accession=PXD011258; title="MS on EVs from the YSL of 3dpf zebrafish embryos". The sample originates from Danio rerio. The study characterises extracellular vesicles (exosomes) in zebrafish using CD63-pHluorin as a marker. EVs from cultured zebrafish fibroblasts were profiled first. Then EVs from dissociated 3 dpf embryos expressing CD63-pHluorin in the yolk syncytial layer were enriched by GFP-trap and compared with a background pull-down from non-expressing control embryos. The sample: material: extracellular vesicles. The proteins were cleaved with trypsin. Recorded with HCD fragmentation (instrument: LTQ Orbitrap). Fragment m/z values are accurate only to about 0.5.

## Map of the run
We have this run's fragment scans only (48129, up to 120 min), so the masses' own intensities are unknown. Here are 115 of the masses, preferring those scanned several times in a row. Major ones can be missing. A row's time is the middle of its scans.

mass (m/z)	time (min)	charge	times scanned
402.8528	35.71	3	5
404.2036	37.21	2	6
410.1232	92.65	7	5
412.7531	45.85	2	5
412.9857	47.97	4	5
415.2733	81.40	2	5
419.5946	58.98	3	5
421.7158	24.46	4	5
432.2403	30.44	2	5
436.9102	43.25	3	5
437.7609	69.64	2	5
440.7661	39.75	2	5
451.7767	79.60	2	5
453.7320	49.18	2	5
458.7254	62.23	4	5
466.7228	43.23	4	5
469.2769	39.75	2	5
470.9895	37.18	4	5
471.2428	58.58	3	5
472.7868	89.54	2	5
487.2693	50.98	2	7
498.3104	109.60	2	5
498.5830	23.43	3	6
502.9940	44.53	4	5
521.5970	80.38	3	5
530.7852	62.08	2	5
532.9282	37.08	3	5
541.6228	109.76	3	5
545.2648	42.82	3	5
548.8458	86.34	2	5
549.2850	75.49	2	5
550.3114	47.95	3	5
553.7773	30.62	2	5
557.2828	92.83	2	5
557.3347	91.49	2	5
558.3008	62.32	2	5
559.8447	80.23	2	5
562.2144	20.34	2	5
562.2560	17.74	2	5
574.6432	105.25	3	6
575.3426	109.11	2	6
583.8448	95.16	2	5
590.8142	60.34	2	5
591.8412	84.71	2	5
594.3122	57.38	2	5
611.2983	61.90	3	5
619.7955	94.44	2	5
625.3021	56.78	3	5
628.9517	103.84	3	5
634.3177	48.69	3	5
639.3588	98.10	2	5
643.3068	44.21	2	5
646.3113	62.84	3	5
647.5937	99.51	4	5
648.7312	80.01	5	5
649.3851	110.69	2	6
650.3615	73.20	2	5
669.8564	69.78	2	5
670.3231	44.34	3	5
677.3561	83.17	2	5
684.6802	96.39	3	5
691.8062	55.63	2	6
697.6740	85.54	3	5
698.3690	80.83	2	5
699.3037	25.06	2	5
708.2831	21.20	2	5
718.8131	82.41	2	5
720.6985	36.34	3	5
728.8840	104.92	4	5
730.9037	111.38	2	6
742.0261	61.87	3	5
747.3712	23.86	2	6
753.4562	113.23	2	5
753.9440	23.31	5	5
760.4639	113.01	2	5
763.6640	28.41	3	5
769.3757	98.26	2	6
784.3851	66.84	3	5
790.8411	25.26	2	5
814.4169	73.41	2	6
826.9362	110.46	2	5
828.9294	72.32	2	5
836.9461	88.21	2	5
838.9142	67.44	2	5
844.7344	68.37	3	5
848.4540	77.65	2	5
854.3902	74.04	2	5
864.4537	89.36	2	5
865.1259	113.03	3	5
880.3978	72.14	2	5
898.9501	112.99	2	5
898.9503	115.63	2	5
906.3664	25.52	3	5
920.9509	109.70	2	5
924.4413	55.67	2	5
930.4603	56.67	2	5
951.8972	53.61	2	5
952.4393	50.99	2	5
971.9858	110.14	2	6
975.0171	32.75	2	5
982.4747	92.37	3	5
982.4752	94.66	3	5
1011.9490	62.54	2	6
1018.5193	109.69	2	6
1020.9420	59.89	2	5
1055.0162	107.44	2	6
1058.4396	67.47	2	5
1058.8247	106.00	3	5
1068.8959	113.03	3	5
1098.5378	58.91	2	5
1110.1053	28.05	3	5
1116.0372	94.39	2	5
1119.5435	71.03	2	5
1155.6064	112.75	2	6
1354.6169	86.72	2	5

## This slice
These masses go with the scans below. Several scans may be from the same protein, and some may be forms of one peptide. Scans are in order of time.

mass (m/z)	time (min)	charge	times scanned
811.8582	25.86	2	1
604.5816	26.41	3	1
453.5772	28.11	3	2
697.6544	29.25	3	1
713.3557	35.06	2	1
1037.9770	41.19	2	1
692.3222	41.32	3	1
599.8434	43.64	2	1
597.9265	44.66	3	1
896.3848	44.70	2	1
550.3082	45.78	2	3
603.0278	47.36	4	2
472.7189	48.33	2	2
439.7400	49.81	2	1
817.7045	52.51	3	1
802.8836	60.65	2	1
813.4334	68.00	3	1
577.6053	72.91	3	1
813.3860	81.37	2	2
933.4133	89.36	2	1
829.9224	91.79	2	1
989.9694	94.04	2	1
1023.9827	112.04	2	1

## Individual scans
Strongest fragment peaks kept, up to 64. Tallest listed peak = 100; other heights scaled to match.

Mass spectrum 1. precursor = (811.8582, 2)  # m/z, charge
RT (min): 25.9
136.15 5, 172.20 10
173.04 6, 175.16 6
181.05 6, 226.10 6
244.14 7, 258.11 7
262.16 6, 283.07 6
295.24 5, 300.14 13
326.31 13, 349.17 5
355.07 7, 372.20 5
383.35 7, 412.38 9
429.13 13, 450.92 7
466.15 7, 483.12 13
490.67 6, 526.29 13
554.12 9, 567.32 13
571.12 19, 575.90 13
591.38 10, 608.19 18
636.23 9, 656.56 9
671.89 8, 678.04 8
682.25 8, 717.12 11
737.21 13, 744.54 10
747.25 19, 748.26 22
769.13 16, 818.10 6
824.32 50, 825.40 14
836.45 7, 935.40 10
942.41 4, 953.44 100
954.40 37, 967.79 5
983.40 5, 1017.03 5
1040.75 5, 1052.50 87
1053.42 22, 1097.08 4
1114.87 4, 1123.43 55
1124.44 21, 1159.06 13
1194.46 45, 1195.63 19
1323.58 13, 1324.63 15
Labelled peaks: y1 at 175.16; y2-H2O at 244.14; y2 at 262.16; b3-NH3 at 283.07; b3 at 300.14; b4 at 429.13; b5-NH3 at 483.12; b6-NH3 at 554.12; b6 at 571.12; y5 at 608.19; y6 at 737.21; y7 at 824.32; y7 iso1 at 825.40; y8-H2O at 935.40; y8 at 953.44; y8 iso1 at 954.40; y9 at 1052.50; y9 iso1 at 1053.42; y10 at 1123.43; y10 iso1 at 1124.44; y11 at 1194.46; y11 iso1 at 1195.63; y12 at 1323.58
Potential peptides:
- GNQEAAVESESC(+57.02)VSR, very strong, 99%
From: Myb-binding protein 1A-like protein (mybbp1a, Q6DRL5)

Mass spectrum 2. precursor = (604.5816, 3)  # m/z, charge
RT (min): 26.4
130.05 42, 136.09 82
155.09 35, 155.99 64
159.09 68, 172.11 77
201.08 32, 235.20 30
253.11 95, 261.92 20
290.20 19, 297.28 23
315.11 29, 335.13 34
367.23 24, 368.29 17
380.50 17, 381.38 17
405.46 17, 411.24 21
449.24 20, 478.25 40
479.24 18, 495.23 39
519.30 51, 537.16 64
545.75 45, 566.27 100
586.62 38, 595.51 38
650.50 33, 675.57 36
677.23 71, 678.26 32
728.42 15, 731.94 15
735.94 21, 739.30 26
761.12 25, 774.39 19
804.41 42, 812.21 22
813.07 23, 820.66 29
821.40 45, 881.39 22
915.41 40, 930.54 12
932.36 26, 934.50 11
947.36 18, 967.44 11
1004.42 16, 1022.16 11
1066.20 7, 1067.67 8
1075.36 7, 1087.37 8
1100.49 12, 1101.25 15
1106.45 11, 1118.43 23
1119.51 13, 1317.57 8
Labelled peaks: imm. Y at 136.09; b2-NH3 at 155.09; y1 at 155.99; imm. W at 159.09; b2 at 172.11; y2-H2O at 235.20; y2 at 253.11; b3 at 335.13; y3 at 367.23; y4 at 495.23; y5 at 566.27; b11-H2O^2 or y11-H2O^2 at 650.50; y12^2 at 739.30; y13^2 or b14-NH3^2 at 820.66; b8 at 932.36; y9-NH3 at 1106.45; b9 at 1118.43; b9 iso1 at 1119.51; y11 or b11 at 1317.57
Potential peptides:
- GNYC(+57.02)GHNEWQAQNPH, very strong, 99%
From: Gamma-crystallin N-B (crygnb, Q6DGY7)

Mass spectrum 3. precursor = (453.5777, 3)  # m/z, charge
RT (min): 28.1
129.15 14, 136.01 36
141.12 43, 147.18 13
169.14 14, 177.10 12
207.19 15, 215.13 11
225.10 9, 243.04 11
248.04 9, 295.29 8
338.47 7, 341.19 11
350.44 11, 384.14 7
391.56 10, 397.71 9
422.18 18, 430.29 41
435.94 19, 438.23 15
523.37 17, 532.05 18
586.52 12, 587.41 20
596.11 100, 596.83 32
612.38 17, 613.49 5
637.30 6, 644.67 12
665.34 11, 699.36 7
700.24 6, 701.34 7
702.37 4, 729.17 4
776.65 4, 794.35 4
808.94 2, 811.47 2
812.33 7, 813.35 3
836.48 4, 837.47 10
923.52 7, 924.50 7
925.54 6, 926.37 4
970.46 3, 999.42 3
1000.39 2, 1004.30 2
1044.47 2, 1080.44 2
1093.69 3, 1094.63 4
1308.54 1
Labelled peaks: y1-H2O at 129.15; a2 at 141.12; y1 at 147.18; b2 at 169.14; a4 at 295.29; y3-H2O or y6-H2O^2 at 341.19; y6^2 at 350.44; y11^3 at 397.71; y12^3 at 430.29; b6 at 523.37; y11^2 at 596.11; y5 at 612.38; y5 iso1 at 613.49; y12^2 at 644.67; y6 at 699.36; y7 at 836.48; y8 at 923.52; y10 at 1093.69
Potential peptides:
- APPGLSHSPRPDK, very strong, 99%
From: Sodium/potassium-transporting ATPase subunit beta (atp1b1a, Q6NYH5)

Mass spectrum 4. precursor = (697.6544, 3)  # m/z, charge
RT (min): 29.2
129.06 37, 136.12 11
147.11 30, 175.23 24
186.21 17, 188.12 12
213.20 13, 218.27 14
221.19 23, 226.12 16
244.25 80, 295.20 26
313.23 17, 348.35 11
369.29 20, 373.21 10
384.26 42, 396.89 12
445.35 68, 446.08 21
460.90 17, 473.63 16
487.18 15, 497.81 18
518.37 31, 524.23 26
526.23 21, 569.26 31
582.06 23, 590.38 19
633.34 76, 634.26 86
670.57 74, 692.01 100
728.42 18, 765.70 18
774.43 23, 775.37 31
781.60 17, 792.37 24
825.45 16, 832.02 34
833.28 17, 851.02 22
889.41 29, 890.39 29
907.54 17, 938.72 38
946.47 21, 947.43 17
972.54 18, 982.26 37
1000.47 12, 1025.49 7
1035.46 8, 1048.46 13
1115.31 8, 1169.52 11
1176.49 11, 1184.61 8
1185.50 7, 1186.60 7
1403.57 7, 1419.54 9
Labelled peaks: y1-H2O at 129.06; y1 at 147.11; a2 at 188.12; y3 or y6^2 at 348.35; y7^2 at 396.89; y8^2 at 445.35; y9^2 at 473.63; y10^2 at 524.23; b5-H2O at 526.23; parent-H2O^3 at 692.01; y14^2 or y7-H2O at 774.43; y7-NH3 at 775.37; y7 at 792.37; y15^2 at 832.02; y8 at 889.41; y17^2 at 938.72; y9 at 946.47; y18^2 at 982.26; b11-H2O at 1184.61; y13 at 1419.54
Potential peptides:
- QSNVDKPDC(+57.02)TGPPM(+15.99)SLSNK, very strong, 99%
From: Transmembrane 9 superfamily member (tm9sf2, Q7ZUF5)

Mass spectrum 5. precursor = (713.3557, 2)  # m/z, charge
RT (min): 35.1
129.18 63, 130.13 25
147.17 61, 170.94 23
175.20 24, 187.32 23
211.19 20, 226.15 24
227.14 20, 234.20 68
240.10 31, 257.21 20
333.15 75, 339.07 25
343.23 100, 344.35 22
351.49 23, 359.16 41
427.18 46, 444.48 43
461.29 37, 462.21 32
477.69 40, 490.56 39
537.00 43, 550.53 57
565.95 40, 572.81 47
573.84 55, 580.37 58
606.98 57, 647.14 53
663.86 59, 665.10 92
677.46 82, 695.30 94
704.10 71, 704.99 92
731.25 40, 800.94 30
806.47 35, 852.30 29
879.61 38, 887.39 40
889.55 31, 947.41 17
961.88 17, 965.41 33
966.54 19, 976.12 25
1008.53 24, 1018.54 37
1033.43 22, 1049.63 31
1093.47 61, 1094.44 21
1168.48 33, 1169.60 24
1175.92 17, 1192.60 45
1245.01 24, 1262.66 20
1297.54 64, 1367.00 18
Labelled peaks: y1-H2O at 129.18; y1 at 147.17; y2 at 234.20; b2-H2O at 240.10; y3 at 333.15; y4 at 461.29; parent-H2O^2 at 704.10; b7 at 852.30; y8 at 879.61; b8-H2O at 947.41; b8 at 965.41; b8 iso1 at 966.54; y9 at 1008.53; b9 at 1093.47; b9 iso1 at 1094.44; y10 at 1168.48; y10 iso1 at 1169.60; b10 at 1192.60; b11-NH3 at 1262.66; y11 at 1297.54
Potential peptides:
- KEC(+57.02)EAYALQVSK, very strong, 99%
From: Exosome RNA helicase MTR4 (mtrex, Q6P7X6)

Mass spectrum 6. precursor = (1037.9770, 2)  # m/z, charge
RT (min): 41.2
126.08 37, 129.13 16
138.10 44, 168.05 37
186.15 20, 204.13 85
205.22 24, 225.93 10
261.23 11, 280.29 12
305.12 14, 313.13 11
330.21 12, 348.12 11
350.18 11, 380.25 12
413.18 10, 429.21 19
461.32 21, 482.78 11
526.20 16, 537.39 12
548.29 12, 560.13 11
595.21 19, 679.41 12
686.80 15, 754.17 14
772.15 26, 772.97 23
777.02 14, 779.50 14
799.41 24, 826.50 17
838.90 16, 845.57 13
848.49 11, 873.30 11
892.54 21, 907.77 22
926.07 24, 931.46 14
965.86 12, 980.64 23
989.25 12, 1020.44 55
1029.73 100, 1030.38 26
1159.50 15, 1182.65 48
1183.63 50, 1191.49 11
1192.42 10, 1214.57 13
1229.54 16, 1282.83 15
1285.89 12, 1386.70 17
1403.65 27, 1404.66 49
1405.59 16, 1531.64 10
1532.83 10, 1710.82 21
Labelled peaks: y1-H2O at 129.13; y2 at 261.23; b3-NH3 at 313.13; b3 at 330.21; y3 at 348.12; b4 at 429.21; y4 at 461.32; b5-H2O at 526.20; y5 at 548.29; y6 at 679.41; y8 or y16^2 at 873.30; y11 at 1191.49; y11 iso1 at 1192.42; y13-NH3 at 1386.70; y13 at 1403.65; y14 at 1531.64; y14 iso1 at 1532.83; b16-NH3 at 1710.82
Potential peptides:
- QSNVDKPDC(+57.02)TGPPMSLSNK, very strong, 99%
From: Transmembrane 9 superfamily member (tm9sf2, Q7ZUF5)

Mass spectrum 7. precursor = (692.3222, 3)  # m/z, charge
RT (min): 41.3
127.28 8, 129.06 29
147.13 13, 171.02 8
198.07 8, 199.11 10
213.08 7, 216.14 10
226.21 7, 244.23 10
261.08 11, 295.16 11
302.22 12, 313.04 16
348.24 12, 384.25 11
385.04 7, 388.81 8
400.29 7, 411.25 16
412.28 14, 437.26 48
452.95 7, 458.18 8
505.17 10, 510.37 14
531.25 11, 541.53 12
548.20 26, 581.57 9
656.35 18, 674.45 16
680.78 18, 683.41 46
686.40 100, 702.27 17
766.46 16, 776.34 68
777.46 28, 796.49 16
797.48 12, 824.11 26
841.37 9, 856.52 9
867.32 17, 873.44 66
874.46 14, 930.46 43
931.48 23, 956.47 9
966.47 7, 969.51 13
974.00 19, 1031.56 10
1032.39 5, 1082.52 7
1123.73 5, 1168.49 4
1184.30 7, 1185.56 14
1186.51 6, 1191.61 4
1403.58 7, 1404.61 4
Same neutral mass as scan 6, at another charge and at about the same time. Recurring here: that scan's y2, y3, y5, y11 and y13.
Labelled peaks: y1-H2O at 129.06; y1 at 147.13; b2-H2O at 198.07; b2-NH3 at 199.11; b2 at 216.14; y2 at 261.08; a3 at 302.22; b3-NH3 at 313.04; y3 at 348.24; y7^2 at 388.81; b4-H2O at 411.25; y8^2 at 437.26; y5-NH3 at 531.25; y5 at 548.20; parent-H2O^3 at 686.40; y13^2 at 702.27; y14^2 at 766.46; y7 at 776.34; y7 iso1 at 777.46; y15^2 at 824.11; b8-NH3 at 867.32; y8 at 873.44; y8 iso1 at 874.46; y9 or y17^2 at 930.46; y18^2 at 974.00; y10 at 1031.56; y10 iso1 at 1032.39; y11 at 1191.61; y13 at 1403.58; y13 iso1 at 1404.61
Potential peptides:
- QSNVDKPDC(+57.02)TGPPMSLSNK, very strong, 99%
From: Transmembrane 9 superfamily member (tm9sf2, Q7ZUF5)

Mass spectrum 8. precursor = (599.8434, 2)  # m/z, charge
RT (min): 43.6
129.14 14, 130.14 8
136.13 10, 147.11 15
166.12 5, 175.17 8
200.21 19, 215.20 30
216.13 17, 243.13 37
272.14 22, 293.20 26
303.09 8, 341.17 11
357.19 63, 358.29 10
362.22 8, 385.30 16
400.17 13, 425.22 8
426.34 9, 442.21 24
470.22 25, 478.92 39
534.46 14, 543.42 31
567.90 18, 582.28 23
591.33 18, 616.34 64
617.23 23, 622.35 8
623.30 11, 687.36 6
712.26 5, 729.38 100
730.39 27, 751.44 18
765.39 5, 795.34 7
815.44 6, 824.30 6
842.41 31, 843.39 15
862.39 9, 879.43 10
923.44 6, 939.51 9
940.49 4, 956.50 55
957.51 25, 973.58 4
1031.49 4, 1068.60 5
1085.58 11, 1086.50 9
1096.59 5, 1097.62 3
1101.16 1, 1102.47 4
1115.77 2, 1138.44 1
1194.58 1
Labelled peaks: y1 at 175.17; a2 at 215.20; b2 at 243.13; y2 at 272.14; b3 at 357.19; b3 iso1 at 358.29; y3 at 400.17; a4 at 442.21; b4 at 470.22; y8^2 at 478.92; y9-H2O^2 at 534.46; y9^2 at 543.42; y5 at 616.34; y5 iso1 at 617.23; y6-NH3 at 712.26; y6 at 729.38; y6 iso1 at 730.39; y7 at 842.41; y7 iso1 at 843.39; y8-NH3 at 939.51; y8-NH3 iso1 at 940.49; y8 at 956.50; y8 iso1 at 957.51; y9-NH3 at 1068.60; y9 at 1085.58; y9 iso1 at 1086.50
Potential peptides:
- IENILSEKPR, very strong, 99%
From: Paraoxonase (pon3.1, E7FFZ8)

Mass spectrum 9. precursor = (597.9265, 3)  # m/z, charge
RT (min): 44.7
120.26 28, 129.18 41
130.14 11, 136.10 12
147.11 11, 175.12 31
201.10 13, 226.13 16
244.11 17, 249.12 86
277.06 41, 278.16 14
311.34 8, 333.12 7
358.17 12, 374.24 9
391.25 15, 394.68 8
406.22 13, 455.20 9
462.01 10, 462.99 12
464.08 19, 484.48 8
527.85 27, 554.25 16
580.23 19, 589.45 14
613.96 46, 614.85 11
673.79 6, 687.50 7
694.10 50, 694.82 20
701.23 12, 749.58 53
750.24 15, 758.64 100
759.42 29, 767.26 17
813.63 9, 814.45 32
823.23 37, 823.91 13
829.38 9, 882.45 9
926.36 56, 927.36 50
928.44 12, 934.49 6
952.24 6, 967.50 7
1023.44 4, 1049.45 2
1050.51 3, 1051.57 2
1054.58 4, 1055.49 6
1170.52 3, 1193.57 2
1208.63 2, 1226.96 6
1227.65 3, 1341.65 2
Labelled peaks: imm. Y at 136.10; y1 at 175.12; a2 at 249.12; b2 at 277.06; y3-NH3 at 374.24; y3 at 391.25; b3 at 406.22; y7-NH3^2 or y7-H2O^2 at 455.20; y7^2 at 464.08; y8^2 at 527.85; y4 at 554.25; y10^2 at 613.96; y11^2 at 694.10; y5 or b11^2 at 701.23; y12^2 at 758.64; y13^2 at 823.23; y6 at 829.38; y7 at 926.36; y8 at 1054.58; y10-H2O at 1208.63
Potential peptides:
- FEEC(+57.02)GDKPQFYTDR, very strong, 99%
From: Sodium/potassium-transporting ATPase subunit beta (atp1b1a, Q6NYH5)

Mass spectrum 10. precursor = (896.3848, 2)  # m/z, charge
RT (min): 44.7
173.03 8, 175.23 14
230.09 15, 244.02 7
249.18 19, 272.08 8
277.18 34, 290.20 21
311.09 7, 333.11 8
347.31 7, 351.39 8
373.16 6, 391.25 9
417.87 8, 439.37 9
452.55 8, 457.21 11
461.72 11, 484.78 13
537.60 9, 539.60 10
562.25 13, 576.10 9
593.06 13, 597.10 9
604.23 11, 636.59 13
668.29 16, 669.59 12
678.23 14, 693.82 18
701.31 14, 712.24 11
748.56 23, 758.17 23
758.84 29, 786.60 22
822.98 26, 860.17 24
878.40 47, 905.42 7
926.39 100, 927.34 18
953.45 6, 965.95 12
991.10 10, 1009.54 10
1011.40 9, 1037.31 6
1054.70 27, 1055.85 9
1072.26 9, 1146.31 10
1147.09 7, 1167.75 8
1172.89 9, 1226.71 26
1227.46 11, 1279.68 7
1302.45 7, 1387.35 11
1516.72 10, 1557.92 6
The same neutral mass as scan 9, at another charge and at about the same time. The peaks in common include scan 9's b2, y1, y3, y7, y8, y11^2 and y13^2.
Labelled peaks: y1 at 175.23; a2 at 249.18; b2 at 277.18; y2 at 290.20; y3-H2O at 373.16; y3 at 391.25; y11^2 at 693.82; y5 at 701.31; y13^2 at 822.98; y7 at 926.39; y7 iso1 at 927.34; y8 at 1054.70; y8 iso1 at 1055.85; y10 at 1226.71
Potential peptides:
- FEEC(+57.02)GDKPQFYTDR, very strong, 99%
From: Sodium/potassium-transporting ATPase subunit beta (atp1b1a, Q6NYH5)

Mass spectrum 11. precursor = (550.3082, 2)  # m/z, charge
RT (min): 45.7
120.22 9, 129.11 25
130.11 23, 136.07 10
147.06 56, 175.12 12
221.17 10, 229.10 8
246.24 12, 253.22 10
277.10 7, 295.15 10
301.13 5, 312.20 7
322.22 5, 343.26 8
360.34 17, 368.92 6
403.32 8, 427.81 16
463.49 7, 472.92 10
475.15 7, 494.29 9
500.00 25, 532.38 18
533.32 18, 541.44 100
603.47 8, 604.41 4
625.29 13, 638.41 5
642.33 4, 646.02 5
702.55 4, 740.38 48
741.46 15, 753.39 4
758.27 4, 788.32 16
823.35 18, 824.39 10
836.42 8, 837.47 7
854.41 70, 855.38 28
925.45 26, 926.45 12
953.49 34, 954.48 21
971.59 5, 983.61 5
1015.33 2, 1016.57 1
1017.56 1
Labelled peaks: none made
Potential peptides: no peptide assigned

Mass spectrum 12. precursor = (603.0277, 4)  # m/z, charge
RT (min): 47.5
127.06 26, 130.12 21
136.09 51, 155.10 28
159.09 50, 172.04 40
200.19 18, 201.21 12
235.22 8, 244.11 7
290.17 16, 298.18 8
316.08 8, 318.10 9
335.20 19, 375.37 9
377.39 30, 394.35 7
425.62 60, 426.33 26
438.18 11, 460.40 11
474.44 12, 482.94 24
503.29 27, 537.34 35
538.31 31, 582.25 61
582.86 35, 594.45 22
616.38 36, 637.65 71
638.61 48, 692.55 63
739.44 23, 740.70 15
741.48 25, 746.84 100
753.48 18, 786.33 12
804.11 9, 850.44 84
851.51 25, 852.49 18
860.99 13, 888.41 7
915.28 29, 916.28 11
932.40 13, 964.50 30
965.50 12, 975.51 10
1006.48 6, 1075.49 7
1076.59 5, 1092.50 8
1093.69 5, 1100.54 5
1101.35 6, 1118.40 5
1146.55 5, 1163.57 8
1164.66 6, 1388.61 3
Against scan 2, this peptide measures about 597.36 Da heavier. Recurring here: that scan's b2, b3, b8 and b9. Moved by the same mass: that scan's y1 to 753.48 (y6 here), y2 to 850.44 (y7 here), y3 to 964.50 (y8 here), y4 to 1092.50 (y9 here), y5 to 1163.57 (y10 here).
Labelled peaks: imm. Y at 136.09; b2-NH3 at 155.10; imm. W at 159.09; b2 at 172.04; b3-NH3 at 318.10; b3 at 335.20; y3 at 375.37; y6^2 at 377.39; y8^2 at 482.94; y4 at 503.29; y10^2 at 582.25; y5 at 616.38; y17^3 at 692.55; y12^2 at 739.44; y18^3 at 746.84; y6 at 753.48; b7-NH3 at 786.33; y13^2 at 804.11; y7 at 850.44; y7 iso1 at 851.51; y14^2 at 860.99; b15-H2O^2 at 888.41; b8-NH3 at 915.28; b8-NH3 iso1 at 916.28; b8 at 932.40; y8 at 964.50; y8 iso1 at 965.50; y9-NH3 at 1075.49; y9-NH3 iso1 at 1076.59; y9 at 1092.50; y9 iso1 at 1093.69; b9-NH3 at 1101.35; b9 at 1118.40; y10-NH3 at 1146.55; y10 at 1163.57; y10 iso1 at 1164.66
Potential peptides:
- GNYC(+57.02)GHNEWQAQNPHIQSIR, very strong, 99%
From: Gamma-crystallin N-B (crygnb, Q6DGY7)

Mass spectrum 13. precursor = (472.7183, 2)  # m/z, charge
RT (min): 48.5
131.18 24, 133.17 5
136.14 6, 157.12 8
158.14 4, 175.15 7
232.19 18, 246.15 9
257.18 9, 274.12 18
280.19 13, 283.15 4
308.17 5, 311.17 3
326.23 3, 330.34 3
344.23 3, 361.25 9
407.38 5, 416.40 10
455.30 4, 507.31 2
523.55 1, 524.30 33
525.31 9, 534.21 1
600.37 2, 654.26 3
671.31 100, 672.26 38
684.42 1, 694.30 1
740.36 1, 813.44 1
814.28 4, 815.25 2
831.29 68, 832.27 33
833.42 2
Labelled peaks: imm. Y at 136.14; y1-H2O at 157.12; y1 at 175.15; y2 at 232.19; a2 at 246.15; b2 at 274.12; y3-NH3 at 344.23; y3 at 361.25; y6-H2O^2 at 407.38; y6^2 at 416.40; y4-NH3 at 507.31; y4 at 524.30; y4 iso1 at 525.31; y5-NH3 at 654.26; y5 at 671.31; y5 iso1 at 672.26; y6-NH3 at 814.28; y6-NH3 iso1 at 815.25; y6 at 831.29; y6 iso1 at 832.27
Potential peptides:
- IC(+57.02)FYEGR, very strong, 99%
From: Gamma-crystallin N-B (crygnb, Q6DGY7)

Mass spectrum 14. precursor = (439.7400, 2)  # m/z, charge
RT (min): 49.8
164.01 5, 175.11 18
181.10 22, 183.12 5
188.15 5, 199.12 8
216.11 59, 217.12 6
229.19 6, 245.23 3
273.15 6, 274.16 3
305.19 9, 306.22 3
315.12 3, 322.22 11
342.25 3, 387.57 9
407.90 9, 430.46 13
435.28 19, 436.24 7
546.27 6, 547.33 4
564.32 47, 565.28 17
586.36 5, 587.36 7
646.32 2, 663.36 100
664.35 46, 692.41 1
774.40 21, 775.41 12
Labelled peaks: y1 at 175.11; a2 at 188.15; b2-NH3 at 199.12; b2 at 216.11; y2-NH3 at 305.19; b3 at 315.12; y2 at 322.22; y3 at 435.28; y3 iso1 at 436.24; y4-H2O at 546.27; y4 at 564.32; y4 iso1 at 565.28; y5-NH3 at 646.32; y5 at 663.36; y5 iso1 at 664.35; y6-NH3 at 774.40; y6-NH3 iso1 at 775.41
Potential peptides:
- SQVEIFR, very strong, 99%
From: Paraoxonase (pon3.1, E7FFZ8)

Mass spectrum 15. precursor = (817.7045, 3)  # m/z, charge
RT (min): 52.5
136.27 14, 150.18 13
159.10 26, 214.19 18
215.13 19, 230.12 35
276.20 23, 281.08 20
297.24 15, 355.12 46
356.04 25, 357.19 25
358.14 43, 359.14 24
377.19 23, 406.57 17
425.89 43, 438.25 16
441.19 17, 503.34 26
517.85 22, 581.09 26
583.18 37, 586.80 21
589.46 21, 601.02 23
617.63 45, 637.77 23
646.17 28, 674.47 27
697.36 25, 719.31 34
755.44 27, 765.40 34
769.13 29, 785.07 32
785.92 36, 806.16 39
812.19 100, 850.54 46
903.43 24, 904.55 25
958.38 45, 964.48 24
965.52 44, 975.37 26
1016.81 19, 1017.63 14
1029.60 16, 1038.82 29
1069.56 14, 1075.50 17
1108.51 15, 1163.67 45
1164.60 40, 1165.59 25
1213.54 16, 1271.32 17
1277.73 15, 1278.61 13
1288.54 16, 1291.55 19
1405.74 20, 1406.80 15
Labelled peaks: imm. Y at 136.27; imm. W at 159.10; b2 at 214.19; y3-H2O or b6-H2O^2 at 357.19; b3 at 377.19; y7^2 at 425.89; y4 at 503.34; b9^2 at 581.09; y19^3 at 785.07; y7 at 850.54; y16^2 at 958.38; y8 at 964.48; b16^2 at 975.37; b17^2 at 1038.82; y9-NH3 at 1075.50; y10 at 1163.67; y10 iso1 at 1164.60; b10 at 1288.54; y11 at 1291.55
Potential peptides:
- (+42.01)-GNYC(+57.02)GHNEWQAQNPHIQSIR, very weak, 35%
From: Gamma-crystallin N-B (crygnb, Q6DGY7), if the peptide is right

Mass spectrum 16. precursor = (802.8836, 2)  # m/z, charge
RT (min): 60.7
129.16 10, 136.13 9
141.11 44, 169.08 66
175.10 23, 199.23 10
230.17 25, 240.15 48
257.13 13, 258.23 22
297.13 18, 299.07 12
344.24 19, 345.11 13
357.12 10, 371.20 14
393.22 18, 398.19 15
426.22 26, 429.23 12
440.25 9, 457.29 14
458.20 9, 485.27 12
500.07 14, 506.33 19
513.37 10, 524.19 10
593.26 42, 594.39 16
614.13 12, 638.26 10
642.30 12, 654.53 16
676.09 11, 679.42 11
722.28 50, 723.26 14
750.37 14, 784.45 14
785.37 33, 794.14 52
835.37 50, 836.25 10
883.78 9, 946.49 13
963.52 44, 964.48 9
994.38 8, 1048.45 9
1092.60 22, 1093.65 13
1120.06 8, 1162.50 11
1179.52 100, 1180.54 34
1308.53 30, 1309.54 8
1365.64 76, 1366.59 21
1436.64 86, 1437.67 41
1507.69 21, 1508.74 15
Labelled peaks: a2 at 141.11; b2 at 169.08; y1 at 175.10; b3 at 240.15; b4 at 297.13; y3 at 393.22; a5 at 398.19; b5 at 426.22; a6 at 485.27; y4 at 506.33; y5 at 593.26; y5 iso1 at 594.39; b7 at 642.30; y6 at 722.28; y6 iso1 at 723.26; parent-H2O^2 at 794.14; y7 at 835.37; y7 iso1 at 836.25; y8-NH3 at 946.49; y8 at 963.52; y8 iso1 at 964.48; b10-H2O at 994.38; y9 at 1092.60; y9 iso1 at 1093.65; y10-NH3 at 1162.50; y10 at 1179.52; y10 iso1 at 1180.54; y11 at 1308.53; y11 iso1 at 1309.54; y12 at 1365.64; y12 iso1 at 1366.59; y13 at 1436.64; y13 iso1 at 1437.67; y14 at 1507.69; y14 iso1 at 1508.74
Potential peptides:
- PAAGESEQLESLSMR, very strong, 99%
From: Erlin-1 (erlin1, Q58EG2)

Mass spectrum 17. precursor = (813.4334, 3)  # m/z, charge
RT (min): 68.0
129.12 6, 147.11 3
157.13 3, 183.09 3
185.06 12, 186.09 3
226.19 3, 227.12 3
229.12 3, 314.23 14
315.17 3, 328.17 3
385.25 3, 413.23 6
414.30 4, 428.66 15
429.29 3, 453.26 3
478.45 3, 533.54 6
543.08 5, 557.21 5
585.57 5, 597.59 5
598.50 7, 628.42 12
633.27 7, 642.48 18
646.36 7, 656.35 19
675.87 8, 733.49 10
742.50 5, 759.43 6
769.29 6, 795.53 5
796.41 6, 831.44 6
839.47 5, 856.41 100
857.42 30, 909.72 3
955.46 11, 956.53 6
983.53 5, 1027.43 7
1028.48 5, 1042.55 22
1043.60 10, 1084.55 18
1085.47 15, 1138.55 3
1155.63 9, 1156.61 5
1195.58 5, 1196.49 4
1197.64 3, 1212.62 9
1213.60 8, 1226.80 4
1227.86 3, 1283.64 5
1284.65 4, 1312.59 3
Labelled peaks: y1-H2O at 157.13; b2 at 226.19; y7^2 at 428.66; y8^2 at 478.45; a6 or y5-H2O at 628.42; b12^2 at 642.48; y5 at 646.36; b6 at 656.35; b14-H2O^2 at 733.49; y6 at 759.43; b16-H2O^2 at 831.44; y7-NH3 at 839.47; y7 at 856.41; y7 iso1 at 857.42; y8 or a9 at 955.46; b9 at 983.53; y9 at 1042.55; y9 iso1 at 1043.60; b10 at 1084.55; b10 iso1 at 1085.47; y10 at 1155.63; y10 iso1 at 1156.61; b11-NH3 at 1195.58; b11-NH3 iso1 at 1196.49; b11 at 1212.62; b11 iso1 at 1213.60; y11 at 1226.80; y11 iso1 at 1227.86; b12 at 1283.64; b12 iso1 at 1284.65
Potential peptides:
- KPTSEIPETTQALSVPINQQTR, very strong, 99%
From: Myb-binding protein 1A-like protein (mybbp1a, Q6DRL5)

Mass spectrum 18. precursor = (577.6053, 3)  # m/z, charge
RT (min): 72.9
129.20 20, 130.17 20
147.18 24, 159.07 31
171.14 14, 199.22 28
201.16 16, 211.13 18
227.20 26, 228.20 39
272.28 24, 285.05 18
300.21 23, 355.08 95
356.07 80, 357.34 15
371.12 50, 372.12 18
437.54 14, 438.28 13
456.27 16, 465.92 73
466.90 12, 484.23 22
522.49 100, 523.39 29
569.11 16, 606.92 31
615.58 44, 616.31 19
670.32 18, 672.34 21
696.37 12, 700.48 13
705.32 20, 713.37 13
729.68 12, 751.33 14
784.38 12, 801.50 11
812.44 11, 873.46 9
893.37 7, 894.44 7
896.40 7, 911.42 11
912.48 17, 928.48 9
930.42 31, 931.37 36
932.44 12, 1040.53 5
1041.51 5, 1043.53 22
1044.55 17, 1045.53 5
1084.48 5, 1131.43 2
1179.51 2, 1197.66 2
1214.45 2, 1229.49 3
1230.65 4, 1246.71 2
Labelled peaks: y1-H2O at 129.20; y1-NH3 at 130.17; y1 at 147.18; imm. W at 159.07; b2-H2O at 199.22; y6^2 at 357.34; b4-H2O at 371.12; b4-H2O iso1 at 372.12; y7^2 at 437.54; y8^2 at 465.92; b5-H2O at 484.23; y9^2 at 522.49; y10^2 at 615.58; b6-H2O at 670.32; y11^2 at 672.34; y6-NH3 at 696.37; y6 at 713.37; y12^2 at 729.68; y14^2 or b7 at 801.50; y7 at 873.46; y8 at 930.42; y9 at 1043.53; y9 iso1 at 1044.55; y10 at 1229.49
Potential peptides:
- ESGDLWLGC(+57.02)HPNAFK, very strong, 98%
From: Paraoxonase (pon3.1, E7FFZ8)

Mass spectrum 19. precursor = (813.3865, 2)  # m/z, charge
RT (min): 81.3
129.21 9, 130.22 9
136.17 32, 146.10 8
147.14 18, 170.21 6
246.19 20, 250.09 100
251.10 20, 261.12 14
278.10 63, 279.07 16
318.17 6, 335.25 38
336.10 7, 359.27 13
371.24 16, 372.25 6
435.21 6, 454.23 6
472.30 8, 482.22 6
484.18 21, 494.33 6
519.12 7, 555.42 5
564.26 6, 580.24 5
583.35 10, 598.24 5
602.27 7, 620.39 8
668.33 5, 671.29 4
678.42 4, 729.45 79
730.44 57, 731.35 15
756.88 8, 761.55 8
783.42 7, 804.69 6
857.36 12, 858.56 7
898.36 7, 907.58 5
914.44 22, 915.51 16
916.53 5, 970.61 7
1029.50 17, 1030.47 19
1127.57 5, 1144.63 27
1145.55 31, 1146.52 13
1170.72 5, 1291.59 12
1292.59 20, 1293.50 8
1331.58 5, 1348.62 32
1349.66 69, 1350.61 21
Labelled peaks: y1-H2O at 129.21; imm. Y at 136.17; y1 at 147.14; y2 at 246.19; a2 at 250.09; b2-NH3 at 261.12; b2 at 278.10; b3-NH3 at 318.17; b3 at 335.25; y3 at 359.27; a4 at 454.23; y4 at 472.30; b4 at 482.22; b5-NH3 at 580.24; y6 at 729.45; y7 at 857.36; y8 at 914.44; y8 iso1 at 915.51; y9 at 1029.50; y10-NH3 at 1127.57; y10 at 1144.63; y11 at 1291.59; y12-NH3 at 1331.58; y12 at 1348.62
Potential peptides:
- NYGFDDGQPC(+57.02)LIVK, very strong, 99%
From: Sodium/potassium-transporting ATPase subunit beta (atp1b1a, Q6NYH5)

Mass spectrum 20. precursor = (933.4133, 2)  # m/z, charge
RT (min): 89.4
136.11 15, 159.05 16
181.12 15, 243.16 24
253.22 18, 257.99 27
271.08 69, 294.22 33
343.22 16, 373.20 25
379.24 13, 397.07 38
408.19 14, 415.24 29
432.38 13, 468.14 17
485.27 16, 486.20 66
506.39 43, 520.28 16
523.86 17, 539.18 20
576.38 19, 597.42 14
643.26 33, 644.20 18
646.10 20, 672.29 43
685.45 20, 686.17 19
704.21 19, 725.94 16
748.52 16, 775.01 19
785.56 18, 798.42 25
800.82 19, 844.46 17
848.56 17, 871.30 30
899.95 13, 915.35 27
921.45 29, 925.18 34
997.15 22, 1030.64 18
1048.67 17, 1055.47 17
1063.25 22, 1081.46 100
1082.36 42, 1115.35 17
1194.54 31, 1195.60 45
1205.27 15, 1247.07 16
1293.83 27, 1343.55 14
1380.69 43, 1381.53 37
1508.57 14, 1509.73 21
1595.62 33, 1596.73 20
Labelled peaks: imm. Y at 136.11; imm. W at 159.05; a2 at 243.16; b2-H2O at 253.22; b2 at 271.08; y2 at 294.22; b4 at 415.24; b5-H2O at 468.14; b5 at 486.20; y4 at 506.39; y5 at 643.26; y5 iso1 at 644.20; b6 at 672.29; y13^2 at 798.42; y7 at 921.45; y8 at 1081.46; y8 iso1 at 1082.36; y9 at 1194.54; y10 at 1380.69; y10 iso1 at 1381.53; y12 at 1508.57; y13 at 1595.62; y13 iso1 at 1596.73
Potential peptides:
- (+42.01)-VESGAWIC(+57.02)YDHPDFK, strong, 90%
From: Gamma-crystallin N-B (crygnb, Q6DGY7)

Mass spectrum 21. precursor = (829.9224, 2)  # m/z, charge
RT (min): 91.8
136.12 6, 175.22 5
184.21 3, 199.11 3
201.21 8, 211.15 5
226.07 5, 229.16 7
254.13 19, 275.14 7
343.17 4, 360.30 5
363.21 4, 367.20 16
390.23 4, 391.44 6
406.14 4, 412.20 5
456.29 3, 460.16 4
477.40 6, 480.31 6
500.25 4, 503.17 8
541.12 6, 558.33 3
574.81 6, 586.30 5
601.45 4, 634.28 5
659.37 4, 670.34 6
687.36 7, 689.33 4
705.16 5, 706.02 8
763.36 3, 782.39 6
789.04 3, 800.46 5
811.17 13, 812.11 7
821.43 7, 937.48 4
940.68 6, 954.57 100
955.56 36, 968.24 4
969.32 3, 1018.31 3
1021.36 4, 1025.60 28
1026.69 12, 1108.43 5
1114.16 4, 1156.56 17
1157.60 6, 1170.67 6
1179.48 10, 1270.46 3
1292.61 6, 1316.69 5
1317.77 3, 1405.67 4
Labelled peaks: y1 at 175.22; a2 at 201.21; b2-H2O at 211.15; b2 at 229.16; b3 at 343.17; y4-NH3 at 456.29; b4 at 503.17; y5 at 586.30; b5 at 634.28; y6-NH3 at 670.34; y6 at 687.36; b6 at 705.16; y7-H2O at 782.39; y7 at 800.46; y9-NH3 at 937.48; y9 at 954.57; y9 iso1 at 955.56; y10 at 1025.60; y10 iso1 at 1026.69; y11 at 1156.56; y11 iso1 at 1157.60; y12 at 1316.69; y12 iso1 at 1317.77
Potential peptides:
- DLNC(+57.02)MAPGLTIQAVR, very strong, 99%
From: Erlin-1 (erlin1, Q58EG2)

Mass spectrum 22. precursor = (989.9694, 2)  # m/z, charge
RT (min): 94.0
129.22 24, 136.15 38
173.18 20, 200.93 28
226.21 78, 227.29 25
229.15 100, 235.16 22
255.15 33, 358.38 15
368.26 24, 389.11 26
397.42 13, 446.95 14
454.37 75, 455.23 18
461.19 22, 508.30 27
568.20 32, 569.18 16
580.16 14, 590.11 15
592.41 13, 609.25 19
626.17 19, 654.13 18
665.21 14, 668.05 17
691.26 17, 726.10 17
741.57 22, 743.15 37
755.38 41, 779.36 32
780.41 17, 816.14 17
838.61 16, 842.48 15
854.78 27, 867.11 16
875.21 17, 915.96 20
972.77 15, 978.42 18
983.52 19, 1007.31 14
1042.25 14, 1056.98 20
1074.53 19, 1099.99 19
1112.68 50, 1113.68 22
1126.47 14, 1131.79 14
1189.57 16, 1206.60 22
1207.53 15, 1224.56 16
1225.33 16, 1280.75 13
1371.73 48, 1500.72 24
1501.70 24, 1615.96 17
Labelled peaks: imm. Y at 136.15; a2 at 173.18; b2 at 200.93; y2 at 229.15; y4 at 454.37; y4 iso1 at 455.23; b4-H2O at 461.19; a5 at 580.16; b5-H2O at 590.11; y7 at 755.38; y8 at 854.78; b7 or b15-H2O^2 at 867.11; b8-H2O at 978.42; y9 at 983.52; y10 at 1112.68; y10 iso1 at 1113.68; b10-H2O at 1206.60; b10-H2O iso1 at 1207.53; b10 at 1224.56; y12 at 1371.73; y13 at 1500.72; y13 iso1 at 1501.70; y14 at 1615.96
Potential peptides:
- EAYDEC(+57.02)VEEVTSLPKPI, very strong, 99%
From: H/ACA ribonucleoprotein complex subunit 2-like protein (nhp2, Q6PBV6)

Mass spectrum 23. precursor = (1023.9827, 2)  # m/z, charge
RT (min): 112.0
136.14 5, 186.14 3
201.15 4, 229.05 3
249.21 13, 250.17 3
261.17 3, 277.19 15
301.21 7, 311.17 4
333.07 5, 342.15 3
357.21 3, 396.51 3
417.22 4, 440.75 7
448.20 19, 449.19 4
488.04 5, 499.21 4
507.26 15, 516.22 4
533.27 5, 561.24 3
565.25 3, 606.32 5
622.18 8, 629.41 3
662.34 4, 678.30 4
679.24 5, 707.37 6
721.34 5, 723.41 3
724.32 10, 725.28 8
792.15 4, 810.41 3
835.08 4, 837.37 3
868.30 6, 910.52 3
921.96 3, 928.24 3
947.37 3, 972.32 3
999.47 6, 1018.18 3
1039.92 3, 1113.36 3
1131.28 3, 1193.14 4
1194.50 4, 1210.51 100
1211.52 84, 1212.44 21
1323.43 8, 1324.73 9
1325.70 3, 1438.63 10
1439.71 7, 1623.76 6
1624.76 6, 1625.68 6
Labelled peaks: imm. Y at 136.14; a2 at 249.21; b2 at 277.19; y3 at 333.07; y5 at 507.26; y6 at 622.18; y12^2 at 662.34; b6-NH3 at 707.37; y7 at 721.34; b6 at 724.32; b7 at 837.37; y8 at 868.30; y9 at 999.47; y11 at 1210.51; y11 iso1 at 1211.52; y13 at 1438.63; y13 iso1 at 1439.71; y15 at 1623.76; y15 iso1 at 1624.76
Potential peptides:
- IYFGQDIPNMFVDSSASR, very strong, 99%
From: Erlin-1 (erlin1, Q58EG2)

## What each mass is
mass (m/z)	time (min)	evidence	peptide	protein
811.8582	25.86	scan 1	GNQEAAVESESC(+57.02)VSR	mybbp1a
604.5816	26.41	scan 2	GNYC(+57.02)GHNEWQAQNPH	crygnb
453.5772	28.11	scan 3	APPGLSHSPRPDK	atp1b1a
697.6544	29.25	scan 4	QSNVDKPDC(+57.02)TGPPM(+15.99)SLSNK	tm9sf2
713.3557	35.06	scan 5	KEC(+57.02)EAYALQVSK	mtrex
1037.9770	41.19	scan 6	QSNVDKPDC(+57.02)TGPPMSLSNK	tm9sf2
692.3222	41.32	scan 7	QSNVDKPDC(+57.02)TGPPMSLSNK	tm9sf2
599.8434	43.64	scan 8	IENILSEKPR	pon3.1
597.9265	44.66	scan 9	FEEC(+57.02)GDKPQFYTDR	atp1b1a
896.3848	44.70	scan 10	FEEC(+57.02)GDKPQFYTDR	atp1b1a
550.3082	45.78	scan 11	unknown	-
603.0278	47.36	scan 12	GNYC(+57.02)GHNEWQAQNPHIQSIR	crygnb
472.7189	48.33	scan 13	IC(+57.02)FYEGR	crygnb
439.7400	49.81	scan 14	SQVEIFR	pon3.1
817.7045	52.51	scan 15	(+42.01)-GNYC(+57.02)GHNEWQAQNPHIQSIR (only a guess)	crygnb, if the peptide is right
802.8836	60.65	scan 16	PAAGESEQLESLSMR	erlin1
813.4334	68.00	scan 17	KPTSEIPETTQALSVPINQQTR	mybbp1a
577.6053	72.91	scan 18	ESGDLWLGC(+57.02)HPNAFK	pon3.1
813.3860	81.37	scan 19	NYGFDDGQPC(+57.02)LIVK	atp1b1a
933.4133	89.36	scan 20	(+42.01)-VESGAWIC(+57.02)YDHPDFK	crygnb
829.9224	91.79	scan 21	DLNC(+57.02)MAPGLTIQAVR	erlin1
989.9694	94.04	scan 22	EAYDEC(+57.02)VEEVTSLPKPI	nhp2
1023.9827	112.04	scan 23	IYFGQDIPNMFVDSSASR	erlin1

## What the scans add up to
- Scans 1 and 17: 2 peptides of Myb-binding protein 1A-like protein (mybbp1a, Q6DRL5). These scans cover residues 435-449 and 491-512 of its 1269 residues.
- Scans 2, 12, 13 and 20: 4 peptides of Gamma-crystallin N-B (crygnb, Q6DGY7). These scans cover residues 8-14, 44-58 and 158-177 of its 183 residues. Scan 15 may belong here too.
- Scans 3, 9, 10 and 19: 3 peptides of Sodium/potassium-transporting ATPase subunit beta (atp1b1a, Q6NYH5). These scans cover residues 72-84, 122-135 and 168-181 of its 306 residues.
- Scans 8, 14 and 18: 3 peptides of Paraoxonase (pon3.1, E7FFZ8). These scans cover residues 139-145, 276-290 and 307-316 of its 356 residues.
- Scans 16, 21 and 23: 3 peptides of Erlin-1 (erlin1, Q58EG2). These scans cover residues 155-169 and 295-327 of its 342 residues.